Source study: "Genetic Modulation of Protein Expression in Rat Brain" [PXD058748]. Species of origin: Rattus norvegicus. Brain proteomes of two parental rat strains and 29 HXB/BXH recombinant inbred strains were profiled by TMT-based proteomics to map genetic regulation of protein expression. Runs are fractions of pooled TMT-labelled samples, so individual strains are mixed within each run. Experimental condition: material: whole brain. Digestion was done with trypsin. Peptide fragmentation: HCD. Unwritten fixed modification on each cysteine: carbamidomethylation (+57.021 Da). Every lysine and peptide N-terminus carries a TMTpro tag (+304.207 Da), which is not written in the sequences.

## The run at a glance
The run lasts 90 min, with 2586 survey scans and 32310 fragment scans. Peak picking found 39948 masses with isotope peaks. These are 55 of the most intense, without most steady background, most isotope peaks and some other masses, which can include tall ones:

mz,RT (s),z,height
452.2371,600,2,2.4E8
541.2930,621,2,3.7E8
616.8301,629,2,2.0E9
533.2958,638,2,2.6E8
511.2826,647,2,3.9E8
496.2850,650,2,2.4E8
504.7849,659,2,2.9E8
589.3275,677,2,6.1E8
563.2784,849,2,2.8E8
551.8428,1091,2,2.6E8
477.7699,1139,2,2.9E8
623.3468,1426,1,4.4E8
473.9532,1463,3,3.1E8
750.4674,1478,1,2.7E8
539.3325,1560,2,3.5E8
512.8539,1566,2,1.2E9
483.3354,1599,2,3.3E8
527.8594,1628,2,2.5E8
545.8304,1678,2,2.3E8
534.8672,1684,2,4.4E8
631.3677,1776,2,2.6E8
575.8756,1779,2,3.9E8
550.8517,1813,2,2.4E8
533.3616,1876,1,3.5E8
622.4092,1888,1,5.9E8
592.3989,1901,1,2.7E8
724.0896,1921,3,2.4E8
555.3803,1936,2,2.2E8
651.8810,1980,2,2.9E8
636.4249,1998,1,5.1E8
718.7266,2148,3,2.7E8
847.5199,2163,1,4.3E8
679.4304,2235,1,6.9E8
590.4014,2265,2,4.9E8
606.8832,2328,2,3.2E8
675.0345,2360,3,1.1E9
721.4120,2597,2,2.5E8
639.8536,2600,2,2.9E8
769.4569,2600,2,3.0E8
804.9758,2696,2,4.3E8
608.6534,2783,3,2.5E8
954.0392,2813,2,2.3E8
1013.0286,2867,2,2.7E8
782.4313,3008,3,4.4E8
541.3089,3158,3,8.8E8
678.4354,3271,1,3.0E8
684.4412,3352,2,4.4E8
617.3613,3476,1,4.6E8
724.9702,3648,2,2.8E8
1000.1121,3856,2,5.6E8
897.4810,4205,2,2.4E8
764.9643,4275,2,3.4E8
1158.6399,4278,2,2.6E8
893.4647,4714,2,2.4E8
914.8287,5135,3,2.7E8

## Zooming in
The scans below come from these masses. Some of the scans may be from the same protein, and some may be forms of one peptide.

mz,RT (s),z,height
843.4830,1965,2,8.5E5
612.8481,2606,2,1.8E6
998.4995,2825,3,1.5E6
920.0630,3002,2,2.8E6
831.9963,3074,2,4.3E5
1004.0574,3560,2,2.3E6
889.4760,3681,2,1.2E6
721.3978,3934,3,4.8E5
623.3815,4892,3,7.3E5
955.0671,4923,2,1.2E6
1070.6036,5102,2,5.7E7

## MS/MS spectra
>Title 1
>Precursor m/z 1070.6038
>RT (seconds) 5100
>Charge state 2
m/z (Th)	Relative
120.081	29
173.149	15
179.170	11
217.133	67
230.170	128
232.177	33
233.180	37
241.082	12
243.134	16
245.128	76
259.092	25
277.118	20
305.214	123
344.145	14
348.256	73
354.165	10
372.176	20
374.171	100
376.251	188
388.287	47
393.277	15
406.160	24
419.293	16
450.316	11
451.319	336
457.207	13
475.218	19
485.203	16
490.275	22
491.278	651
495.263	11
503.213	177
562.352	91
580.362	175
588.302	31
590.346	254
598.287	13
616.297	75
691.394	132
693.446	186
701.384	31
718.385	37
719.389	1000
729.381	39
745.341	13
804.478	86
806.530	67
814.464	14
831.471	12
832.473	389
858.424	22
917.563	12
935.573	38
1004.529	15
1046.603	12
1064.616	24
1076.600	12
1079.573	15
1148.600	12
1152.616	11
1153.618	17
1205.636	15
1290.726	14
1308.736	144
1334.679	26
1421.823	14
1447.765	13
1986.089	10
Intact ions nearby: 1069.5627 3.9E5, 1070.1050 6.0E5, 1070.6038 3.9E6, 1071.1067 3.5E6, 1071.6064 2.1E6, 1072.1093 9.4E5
Assignment: ADVEIPFEEILEK [0.99]
What each peak is:
immonium F 120.081
internal PF-28 217.133
internal EE-18 241.082
internal EI 243.134
internal PF 245.128
internal EE 259.092
internal FE 277.118
cleaved tag 305.214
internal DVE 344.145
a1 348.256
internal EEI-18 354.165
internal EEI 372.176
internal PFE 374.171
b1 376.251
internal FEE 406.160
y1 451.319
b2 491.278
internal PFEE 503.213
a3 562.352
y2 580.362
b3 590.346
internal PFEEI 616.297
a4 691.394
y3 693.446
b4-18 701.384
b4 719.389
internal PFEEIL 729.381
a5 804.478
y4 806.530
b5-18 814.464
b5 832.473
y5-18 917.563
y5 935.573
y6-18 1046.603
y6 1064.616
b7 1076.600
b8 1205.636
y8-18 1290.726
y8 1308.736
b9 1334.679
y9 1421.823
b10 1447.765

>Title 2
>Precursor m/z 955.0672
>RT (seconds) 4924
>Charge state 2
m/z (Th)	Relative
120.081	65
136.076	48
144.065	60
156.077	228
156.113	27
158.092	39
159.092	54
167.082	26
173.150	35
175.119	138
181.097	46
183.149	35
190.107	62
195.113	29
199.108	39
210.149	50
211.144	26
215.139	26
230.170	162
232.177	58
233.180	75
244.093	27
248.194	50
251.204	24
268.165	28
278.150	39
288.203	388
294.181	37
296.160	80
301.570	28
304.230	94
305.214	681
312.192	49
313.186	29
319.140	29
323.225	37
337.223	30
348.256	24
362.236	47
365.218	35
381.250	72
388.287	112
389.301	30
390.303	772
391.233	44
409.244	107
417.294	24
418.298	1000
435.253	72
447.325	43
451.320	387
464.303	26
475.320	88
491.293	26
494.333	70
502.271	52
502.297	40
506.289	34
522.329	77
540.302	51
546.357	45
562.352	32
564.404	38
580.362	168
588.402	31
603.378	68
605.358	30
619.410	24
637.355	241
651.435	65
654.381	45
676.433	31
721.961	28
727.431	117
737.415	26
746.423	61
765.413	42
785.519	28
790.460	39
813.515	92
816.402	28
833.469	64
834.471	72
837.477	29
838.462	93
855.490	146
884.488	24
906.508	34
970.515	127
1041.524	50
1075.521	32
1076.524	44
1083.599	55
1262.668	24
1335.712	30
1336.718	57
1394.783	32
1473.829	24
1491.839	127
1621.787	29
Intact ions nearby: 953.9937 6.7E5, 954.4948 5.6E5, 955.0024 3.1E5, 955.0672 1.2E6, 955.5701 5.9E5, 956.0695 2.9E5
Assignment: LPPTLLDQFEK [0.99]
What each peak is:
immonium F 120.081
internal PPT-18 278.150
internal PTL-18 294.181
internal PPT 296.160
cleaved tag 305.214
internal PTL 312.192
a1 390.303
internal PPTL 409.244
b1 418.298
y1 451.320
internal PPTLL 522.329
internal PTLLD 540.302
y2-18 562.352
y2 580.362
internal PPTLLD 637.355
y3 727.431
y10-18(2+) 737.415
y10(2+) 746.423
y4-18 837.477
y4-17 838.462
y4 855.490
y5 970.515
y6 1083.599
y9 1394.783
y10-18 1473.829
y10 1491.839

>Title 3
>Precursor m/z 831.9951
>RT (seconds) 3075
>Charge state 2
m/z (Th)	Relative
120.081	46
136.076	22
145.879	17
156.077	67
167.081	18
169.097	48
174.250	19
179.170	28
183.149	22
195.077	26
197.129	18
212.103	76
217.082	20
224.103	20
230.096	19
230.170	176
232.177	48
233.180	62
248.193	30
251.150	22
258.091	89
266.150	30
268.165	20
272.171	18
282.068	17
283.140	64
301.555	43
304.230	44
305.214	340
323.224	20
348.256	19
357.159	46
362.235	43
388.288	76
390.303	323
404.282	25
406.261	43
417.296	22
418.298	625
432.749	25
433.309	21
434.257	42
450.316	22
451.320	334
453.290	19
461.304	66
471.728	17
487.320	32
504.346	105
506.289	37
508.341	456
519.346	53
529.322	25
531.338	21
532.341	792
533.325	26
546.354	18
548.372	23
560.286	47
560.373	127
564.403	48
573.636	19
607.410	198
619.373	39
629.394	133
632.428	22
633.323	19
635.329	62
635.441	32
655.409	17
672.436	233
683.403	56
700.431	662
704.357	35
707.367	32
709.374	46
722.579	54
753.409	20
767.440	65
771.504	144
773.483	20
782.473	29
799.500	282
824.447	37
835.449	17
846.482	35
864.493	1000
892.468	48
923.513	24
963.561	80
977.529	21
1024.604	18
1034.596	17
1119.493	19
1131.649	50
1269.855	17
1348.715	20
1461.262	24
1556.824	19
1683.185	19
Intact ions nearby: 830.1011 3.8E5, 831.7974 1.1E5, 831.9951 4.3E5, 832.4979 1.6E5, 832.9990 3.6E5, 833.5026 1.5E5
Assignment: LNPAVPCVGK [0.99]
What each peak is:
internal PA 169.097
internal VP 197.129
internal NP 212.103
internal PC-28 230.096
internal PC 258.091
internal PAV 268.165
internal NPA 283.140
cleaved tag 305.214
internal VPC 357.159
a1 390.303
b1 418.298
y5(2+) 432.749
y1-18 433.309
y1 451.320
a2 504.346
y2 508.341
b2 532.341
y3 607.410
b3 629.394
a4 672.436
b4-17 683.403
b4 700.431
y4 767.440
a5 771.504
b5-17 782.473
b5 799.500
y5 864.493
y6 963.561
y7 1034.596
y8 1131.649

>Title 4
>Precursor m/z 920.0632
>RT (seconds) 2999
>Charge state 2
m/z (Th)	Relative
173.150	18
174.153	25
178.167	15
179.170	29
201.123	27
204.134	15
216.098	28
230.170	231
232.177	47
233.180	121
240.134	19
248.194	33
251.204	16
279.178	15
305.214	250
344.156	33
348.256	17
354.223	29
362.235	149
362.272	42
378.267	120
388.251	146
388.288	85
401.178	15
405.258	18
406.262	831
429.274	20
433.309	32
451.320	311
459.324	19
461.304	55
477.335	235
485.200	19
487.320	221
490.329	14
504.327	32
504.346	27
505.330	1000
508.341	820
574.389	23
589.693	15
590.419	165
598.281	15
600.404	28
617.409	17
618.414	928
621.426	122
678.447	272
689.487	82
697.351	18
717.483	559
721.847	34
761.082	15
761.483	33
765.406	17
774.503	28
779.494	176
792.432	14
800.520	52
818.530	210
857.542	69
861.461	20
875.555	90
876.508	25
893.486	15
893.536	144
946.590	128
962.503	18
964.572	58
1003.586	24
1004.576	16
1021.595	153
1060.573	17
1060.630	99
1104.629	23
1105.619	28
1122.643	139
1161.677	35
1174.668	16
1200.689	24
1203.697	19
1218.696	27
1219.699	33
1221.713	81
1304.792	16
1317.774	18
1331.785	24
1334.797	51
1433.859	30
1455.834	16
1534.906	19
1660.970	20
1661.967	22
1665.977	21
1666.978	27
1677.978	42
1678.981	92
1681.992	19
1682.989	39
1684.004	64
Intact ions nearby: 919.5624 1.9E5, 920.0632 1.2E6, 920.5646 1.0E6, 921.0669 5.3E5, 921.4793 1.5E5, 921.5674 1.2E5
Assignment: TVIVTGANTGIGK [0.99]
What each peak is:
internal VT 201.123
internal NT 216.098
cleaved tag 305.214
internal TGAN 344.156
a1 378.267
b1 406.262
y1-18 433.309
y1 451.320
a2 477.335
b2-18 487.320
y2-18 490.329
b2 505.330
y2 508.341
a3 590.419
b3-18 600.404
b3 618.414
y3 621.426
y4 678.447
a4 689.487
b4 717.483
y5-18 761.483
y5 779.494
b5-18 800.520
b5 818.530
b6-18 857.542
b6 875.555
y6-17 876.508
y6 893.536
b7 946.590
y7 964.572
y8-18 1003.586
y8-17 1004.576
y8 1021.595
b8 1060.630
y9-18 1104.629
y9-17 1105.619
y9 1122.643
b9 1161.677
b10-18 1200.689
y10-18 1203.697
b10 1218.696
b10 13C 1219.699
y10 1221.713
y11-17 1317.774
b11 1331.785
y11 1334.797
y12 1433.859

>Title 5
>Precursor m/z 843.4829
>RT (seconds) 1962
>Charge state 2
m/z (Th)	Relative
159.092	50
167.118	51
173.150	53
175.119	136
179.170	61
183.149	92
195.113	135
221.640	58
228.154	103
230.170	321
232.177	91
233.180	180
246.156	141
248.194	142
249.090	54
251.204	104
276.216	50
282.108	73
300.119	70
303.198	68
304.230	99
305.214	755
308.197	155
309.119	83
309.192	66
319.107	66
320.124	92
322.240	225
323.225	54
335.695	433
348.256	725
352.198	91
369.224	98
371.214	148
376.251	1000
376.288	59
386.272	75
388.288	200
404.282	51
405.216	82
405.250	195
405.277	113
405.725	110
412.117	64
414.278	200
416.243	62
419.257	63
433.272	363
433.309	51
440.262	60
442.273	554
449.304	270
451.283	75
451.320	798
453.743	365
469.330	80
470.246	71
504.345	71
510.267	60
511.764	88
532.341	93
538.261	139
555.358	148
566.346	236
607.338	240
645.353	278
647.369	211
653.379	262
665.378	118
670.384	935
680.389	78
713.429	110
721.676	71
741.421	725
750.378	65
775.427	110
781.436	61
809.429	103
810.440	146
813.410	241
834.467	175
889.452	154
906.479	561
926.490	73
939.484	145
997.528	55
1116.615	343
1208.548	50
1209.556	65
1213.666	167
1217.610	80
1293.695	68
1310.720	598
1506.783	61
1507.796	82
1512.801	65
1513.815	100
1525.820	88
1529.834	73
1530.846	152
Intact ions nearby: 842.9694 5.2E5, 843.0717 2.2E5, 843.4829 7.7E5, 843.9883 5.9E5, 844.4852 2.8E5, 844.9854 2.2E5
Assignment: APPPIPPGSQAPPR [0.99]
What each peak is:
y1 175.119
cleaved tag 305.214
internal PPI 308.197
a1 348.256
y3-17 352.198
y3 369.224
b1 376.251
y8(2+) 405.216
internal PPPI 405.250
y4 440.262
y9(2+) 453.743
internal PPGSQA 538.261
y12(2+) 607.338
y8 809.429
y9-17 889.452
y9 906.479
y11 1116.615
y12 1213.666
y13-17 1293.695
y13 1310.720

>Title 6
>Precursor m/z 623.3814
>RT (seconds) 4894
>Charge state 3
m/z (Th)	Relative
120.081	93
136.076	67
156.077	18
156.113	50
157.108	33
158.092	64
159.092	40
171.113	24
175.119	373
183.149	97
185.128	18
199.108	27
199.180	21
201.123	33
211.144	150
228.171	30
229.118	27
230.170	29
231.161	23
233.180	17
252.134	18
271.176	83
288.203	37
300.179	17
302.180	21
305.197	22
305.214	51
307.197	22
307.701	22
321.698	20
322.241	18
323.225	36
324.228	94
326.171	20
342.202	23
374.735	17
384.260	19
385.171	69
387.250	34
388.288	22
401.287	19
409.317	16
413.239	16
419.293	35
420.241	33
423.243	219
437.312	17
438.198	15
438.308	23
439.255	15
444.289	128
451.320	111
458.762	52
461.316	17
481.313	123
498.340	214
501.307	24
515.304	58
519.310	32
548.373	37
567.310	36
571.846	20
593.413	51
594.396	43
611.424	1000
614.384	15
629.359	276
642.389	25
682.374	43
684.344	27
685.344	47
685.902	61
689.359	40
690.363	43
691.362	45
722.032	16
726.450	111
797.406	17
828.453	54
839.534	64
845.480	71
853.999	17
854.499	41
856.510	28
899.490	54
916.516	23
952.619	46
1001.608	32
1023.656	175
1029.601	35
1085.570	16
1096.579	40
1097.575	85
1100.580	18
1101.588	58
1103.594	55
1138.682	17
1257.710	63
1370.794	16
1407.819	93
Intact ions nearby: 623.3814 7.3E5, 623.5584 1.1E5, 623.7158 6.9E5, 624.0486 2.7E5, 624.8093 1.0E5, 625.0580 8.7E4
Assignment: RPTADALLDLPLLR [0.99]
What each peak is:
y1-18 157.108
y1-17 158.092
internal PT-28 171.113
y1 175.119
internal LP-28 183.149
internal AL 185.128
internal PT 199.108
internal LD-28 201.123
internal LP 211.144
internal LD 229.118
b1(2+) 231.161
y2-17 271.176
y2 288.203
cleaved tag 305.214
b3-17(2+) 321.698
internal LPL 324.228
internal DLP 326.171
internal LLD 342.202
y3-17 384.260
internal PTAD 385.171
y3 401.287
internal DALL 413.239
b5(2+) 423.243
internal LPLL 437.312
internal LDLP 439.255
b6(2+) 458.762
b1 461.316
y4-17 481.313
y4 498.340
b7(2+) 515.304
b8(2+) 571.846
y5-17 594.396
y5 611.424
b9(2+) 629.359
b3-17 642.389
b10(2+) 685.902
y6 726.450
b5-17 828.453
y7 839.534
b5 845.480
b6-17 899.490
b6 916.516
y8 952.619
a7 1001.608
y9 1023.656
b7 1029.601
y10 1138.682
b9 1257.710
b10 1370.794
y13 1407.819

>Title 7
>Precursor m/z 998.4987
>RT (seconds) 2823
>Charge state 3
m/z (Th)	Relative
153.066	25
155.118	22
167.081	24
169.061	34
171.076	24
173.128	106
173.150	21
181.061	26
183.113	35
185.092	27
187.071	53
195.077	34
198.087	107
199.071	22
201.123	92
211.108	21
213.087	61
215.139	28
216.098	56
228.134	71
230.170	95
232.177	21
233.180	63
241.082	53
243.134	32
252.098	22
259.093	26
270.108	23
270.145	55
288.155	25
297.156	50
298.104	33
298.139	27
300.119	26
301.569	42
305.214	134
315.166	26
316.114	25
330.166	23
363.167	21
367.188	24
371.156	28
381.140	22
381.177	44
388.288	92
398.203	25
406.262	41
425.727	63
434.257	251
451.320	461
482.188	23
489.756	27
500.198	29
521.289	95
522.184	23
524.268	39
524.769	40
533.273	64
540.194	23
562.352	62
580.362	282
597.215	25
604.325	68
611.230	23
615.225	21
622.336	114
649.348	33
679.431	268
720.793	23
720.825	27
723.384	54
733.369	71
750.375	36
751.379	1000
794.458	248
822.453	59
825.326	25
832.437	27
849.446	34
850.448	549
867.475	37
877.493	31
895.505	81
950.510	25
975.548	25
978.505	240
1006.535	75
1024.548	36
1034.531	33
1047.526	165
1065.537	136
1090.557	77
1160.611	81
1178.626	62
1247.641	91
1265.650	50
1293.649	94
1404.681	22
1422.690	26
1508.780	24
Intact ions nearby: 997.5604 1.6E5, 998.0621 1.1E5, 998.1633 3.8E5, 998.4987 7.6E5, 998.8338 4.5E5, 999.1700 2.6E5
Assignment: ESTEVQSLSLEEGEM(+15.99)ETDVEK [0.90]
What each peak is:
internal EG-18 169.061
internal SL-28 173.128
internal SL-18 183.113
internal EG 187.071
internal QS-18 198.087
internal SL 201.123
internal LE-28 215.139
internal QS 216.098
internal VQ 228.134
internal EE-18 241.082
internal LE 243.134
internal EE 259.093
internal SLS-18 270.145
internal SLS 288.155
internal VQS-18 297.156
internal EEG-18 298.104
cleaved tag 305.214
internal VQS 315.166
internal EEG 316.114
internal TEV 330.166
a1 406.262
b1 434.257
y1 451.320
b2 521.289
y2-18 562.352
y2 580.362
b3-18 604.325
b3 622.336
y3 679.431
a4 723.384
b4-18 733.369
b4 751.379
y4 794.458
a5 822.453
b5-18 832.437
b5 850.448
y5-18 877.493
y5 895.505
a6 950.510
b6 978.505
y6-18 1006.535
y6 1024.548
b7-18 1047.526
b7 1065.537
b8-18 1160.611
b8 1178.626
b9-18 1247.641
b9 1265.650
y9-64 1293.649
y10-64 1422.690

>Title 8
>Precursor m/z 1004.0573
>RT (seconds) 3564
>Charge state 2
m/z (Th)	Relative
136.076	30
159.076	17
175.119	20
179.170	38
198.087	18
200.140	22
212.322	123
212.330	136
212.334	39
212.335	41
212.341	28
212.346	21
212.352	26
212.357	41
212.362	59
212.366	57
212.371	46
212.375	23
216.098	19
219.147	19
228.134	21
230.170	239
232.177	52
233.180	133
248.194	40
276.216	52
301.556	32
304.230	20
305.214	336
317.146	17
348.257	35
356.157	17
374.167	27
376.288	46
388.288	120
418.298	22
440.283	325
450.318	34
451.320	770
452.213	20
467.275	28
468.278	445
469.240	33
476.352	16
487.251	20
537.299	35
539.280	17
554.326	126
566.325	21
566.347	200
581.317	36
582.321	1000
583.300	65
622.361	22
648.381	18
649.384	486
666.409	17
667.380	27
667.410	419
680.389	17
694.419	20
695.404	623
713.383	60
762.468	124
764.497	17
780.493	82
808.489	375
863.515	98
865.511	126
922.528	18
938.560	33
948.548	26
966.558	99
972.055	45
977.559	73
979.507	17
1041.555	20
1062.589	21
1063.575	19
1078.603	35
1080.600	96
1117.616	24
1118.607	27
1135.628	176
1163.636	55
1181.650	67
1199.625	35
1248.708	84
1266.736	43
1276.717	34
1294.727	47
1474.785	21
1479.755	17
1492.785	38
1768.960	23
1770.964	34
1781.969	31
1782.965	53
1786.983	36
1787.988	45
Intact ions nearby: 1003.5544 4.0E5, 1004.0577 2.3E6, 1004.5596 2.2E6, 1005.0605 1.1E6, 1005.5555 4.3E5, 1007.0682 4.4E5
Assignment: YNILGTNTIM(+15.99)DK [0.99]
What each peak is:
immonium Y 136.076
internal GT 159.076
internal TN-18 198.087
internal NI-28 200.140
internal TN 216.098
internal NI 228.134
cleaved tag 305.214
internal TNT 317.146
internal GTNT 374.167
a1 440.283
y1 451.320
b1 468.278
a2 554.326
y2 566.347
b2 582.321
y3-64 649.384
a3 667.410
b3 695.404
y3 713.383
y4-64 762.468
a4 780.493
b4 808.489
y5-64 863.515
b5 865.511
a6 938.560
b6-18 948.548
b6 966.558
parent-64(2+) 972.055
y6-64 977.559
y6 1041.555
b7-18 1062.589
b7-17 1063.575
y7-64 1078.603
b7 1080.600
y8-64 1135.628
b8-18 1163.636
b8 1181.650
y8 1199.625
y9-64 1248.708
a9 1266.736
b9-18 1276.717
b9 1294.727

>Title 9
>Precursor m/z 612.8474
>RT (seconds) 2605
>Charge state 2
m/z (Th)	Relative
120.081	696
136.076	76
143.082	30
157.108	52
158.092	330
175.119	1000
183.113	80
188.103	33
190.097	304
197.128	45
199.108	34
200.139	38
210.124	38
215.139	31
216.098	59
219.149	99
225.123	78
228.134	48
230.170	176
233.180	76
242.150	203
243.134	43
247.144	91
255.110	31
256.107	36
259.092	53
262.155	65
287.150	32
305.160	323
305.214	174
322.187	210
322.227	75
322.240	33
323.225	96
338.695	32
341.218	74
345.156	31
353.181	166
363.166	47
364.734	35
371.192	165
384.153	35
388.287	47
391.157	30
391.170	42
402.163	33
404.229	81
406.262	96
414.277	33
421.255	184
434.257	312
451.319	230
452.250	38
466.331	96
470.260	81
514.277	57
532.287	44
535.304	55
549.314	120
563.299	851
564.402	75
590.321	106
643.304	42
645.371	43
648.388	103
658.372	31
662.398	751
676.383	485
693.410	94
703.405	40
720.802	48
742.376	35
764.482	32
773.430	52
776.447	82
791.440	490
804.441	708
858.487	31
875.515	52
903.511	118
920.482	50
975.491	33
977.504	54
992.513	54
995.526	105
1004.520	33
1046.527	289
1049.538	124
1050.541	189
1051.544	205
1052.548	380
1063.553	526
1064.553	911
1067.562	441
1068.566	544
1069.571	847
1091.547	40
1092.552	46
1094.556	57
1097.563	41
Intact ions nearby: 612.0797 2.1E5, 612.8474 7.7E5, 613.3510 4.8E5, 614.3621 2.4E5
Assignment: EELQVFR [0.85]; alternatively EEIQVFR [0.10]
What each peak is, assuming the first:
immonium F 120.081
y1-18 157.108
y1-17 158.092
y1 175.119
internal QV-28 200.139
internal EL-28 215.139
internal VF-28 219.149
internal EL-18 225.123
internal QV 228.134
internal LQ 242.150
internal EL 243.134
internal VF 247.144
y2-17 305.160
cleaved tag 305.214
y2 322.187
internal LQV 341.218
internal ELQ-18 353.181
internal ELQ 371.192
y3-17 404.229
a1 406.262
y3 421.255
b1 434.257
internal ELQV 470.260
y4-17 532.287
a2 535.304
y4 549.314
b2 563.299
y5-17 645.371
a3 648.388
b3-18 658.372
y5 662.398
b3 676.383
y6-18 773.430
a4 776.447
y6 791.440
b4 804.441
a5 875.515
b5 903.511

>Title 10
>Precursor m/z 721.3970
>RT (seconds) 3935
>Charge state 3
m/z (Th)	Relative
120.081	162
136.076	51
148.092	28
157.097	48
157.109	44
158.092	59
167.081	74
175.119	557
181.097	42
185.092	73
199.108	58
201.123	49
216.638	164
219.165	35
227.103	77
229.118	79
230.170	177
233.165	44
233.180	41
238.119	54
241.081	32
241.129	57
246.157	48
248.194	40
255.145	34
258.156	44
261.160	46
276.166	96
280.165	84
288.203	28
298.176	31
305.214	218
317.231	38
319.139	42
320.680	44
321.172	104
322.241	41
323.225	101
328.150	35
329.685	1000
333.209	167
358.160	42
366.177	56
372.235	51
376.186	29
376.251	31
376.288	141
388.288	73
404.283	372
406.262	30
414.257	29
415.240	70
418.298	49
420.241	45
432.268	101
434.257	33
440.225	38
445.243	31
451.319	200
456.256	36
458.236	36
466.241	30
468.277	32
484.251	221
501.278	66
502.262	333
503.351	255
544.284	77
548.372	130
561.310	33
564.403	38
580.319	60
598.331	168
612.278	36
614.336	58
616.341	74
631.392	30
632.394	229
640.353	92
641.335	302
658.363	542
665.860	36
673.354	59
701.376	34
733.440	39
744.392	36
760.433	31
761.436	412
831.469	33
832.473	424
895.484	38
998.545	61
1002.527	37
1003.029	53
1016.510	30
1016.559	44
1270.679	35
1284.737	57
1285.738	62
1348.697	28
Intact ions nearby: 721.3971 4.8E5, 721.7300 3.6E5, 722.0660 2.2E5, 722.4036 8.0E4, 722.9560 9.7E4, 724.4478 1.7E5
Assignment: VVEEAPSIFLDPETRR [0.99]
What each peak is:
immonium F 120.081
internal PS-28 157.097
y1-18 157.109
y1-17 158.092
internal PS-18 167.081
y1 175.119
internal PS 185.092
internal PE-28 199.108
internal SI 201.123
y3(2+) 216.638
internal PE 227.103
internal VE 229.118
internal IF-28 233.165
internal TR 258.156
internal IF 261.160
internal PSI-18 280.165
internal PSI 298.176
cleaved tag 305.214
y5-18(2+) 320.680
y5-17(2+) 321.172
internal PET 328.150
y5(2+) 329.685
internal VEE 358.160
internal FLD 376.186
a1 376.288
b1 404.283
y3-18 414.257
y3-17 415.240
y3 432.268
internal PSIF 445.243
internal PETR 484.251
b2 503.351
y4-17 544.284
y4 561.310
b3 632.394
y5-18 640.353
y5-17 641.335
y5 658.363
y11(2+) 665.860
internal PSIFLD 673.354
y12(2+) 701.376
a4 733.440
b4 761.436
b5 832.473
b7-18 998.545
y8-17 1016.510
b7 1016.559

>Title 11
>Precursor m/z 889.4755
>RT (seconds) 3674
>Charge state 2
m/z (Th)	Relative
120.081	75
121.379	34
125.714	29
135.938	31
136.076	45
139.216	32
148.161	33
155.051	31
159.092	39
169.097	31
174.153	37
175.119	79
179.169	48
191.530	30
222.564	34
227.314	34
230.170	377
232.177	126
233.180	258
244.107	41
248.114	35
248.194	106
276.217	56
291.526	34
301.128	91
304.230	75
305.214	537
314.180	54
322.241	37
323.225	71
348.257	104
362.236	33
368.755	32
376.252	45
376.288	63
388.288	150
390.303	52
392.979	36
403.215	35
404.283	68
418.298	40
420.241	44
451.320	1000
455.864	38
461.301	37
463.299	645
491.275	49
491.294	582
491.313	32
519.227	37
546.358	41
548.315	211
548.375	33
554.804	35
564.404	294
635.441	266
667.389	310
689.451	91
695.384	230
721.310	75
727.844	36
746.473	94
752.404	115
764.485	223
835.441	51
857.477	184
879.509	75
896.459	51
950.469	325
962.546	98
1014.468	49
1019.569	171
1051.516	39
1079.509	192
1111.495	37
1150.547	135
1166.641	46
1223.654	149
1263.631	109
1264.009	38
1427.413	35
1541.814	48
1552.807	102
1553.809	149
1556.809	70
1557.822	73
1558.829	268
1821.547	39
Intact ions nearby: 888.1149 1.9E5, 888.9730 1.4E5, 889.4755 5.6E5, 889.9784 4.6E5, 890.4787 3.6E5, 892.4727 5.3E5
Assignment: WGFGM(+15.99)DEALK [0.99]
What each peak is:
immonium F 120.081
immonium W 159.092
cleaved tag 305.214
y1 451.320
a1 463.299
b1 491.294
b2 548.315
y2 564.404
y3 635.441
a3 667.389
b3 695.384
y4-18 746.473
b4 752.404
y4 764.485
b5-64 835.441
parent-64(2+) 857.477
y5 879.509
b6-64 950.469
y6-64 962.546
b6 1014.468
y7-64 1019.569
b7-64 1079.509
b8-64 1150.547
y8-64 1166.641
y9-64 1223.654
b9-64 1263.631

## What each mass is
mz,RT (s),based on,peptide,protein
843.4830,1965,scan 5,APPPIPPGSQAPPR,Dlgap3
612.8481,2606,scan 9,EELQVFR,Wdr33
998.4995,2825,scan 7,ESTEVQSLSLEEGEM(+15.99)ETDVEK,Akap12
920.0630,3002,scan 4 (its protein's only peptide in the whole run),TVIVTGANTGIGK,Retinol dehydrogenase 13 (A0A8I6AG15) (rests on one peptide)
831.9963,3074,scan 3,LNPAVPCVGK,Nek9
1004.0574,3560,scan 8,YNILGTNTIM(+15.99)DK,Hnrnpu
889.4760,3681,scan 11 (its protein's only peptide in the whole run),WGFGM(+15.99)DEALK,Rgs7 (rests on one peptide)
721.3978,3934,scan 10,VVEEAPSIFLDPETRR,Pcca
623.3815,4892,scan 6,RPTADALLDLPLLR,Nek9
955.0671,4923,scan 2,LPPTLLDQFEK,Dlgap3
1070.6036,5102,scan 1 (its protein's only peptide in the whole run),ADVEIPFEEILEK,Wfs1 (rests on one peptide)

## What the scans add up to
- Scans 2 and 5: 2 peptides of Discs, large (Drosophila) homolog-associated protein 3, isoform CRA_b (Dlgap3, A6ISC6). These scans cover residues 118-128 and 538-551 of its 977 residues.
- Scans 3 and 6: 2 peptides of Serine/threonine-protein kinase Nek9 (Nek9, A0A8I6AQL7). These scans cover residues 295-308 and 871-880 of its 976 residues.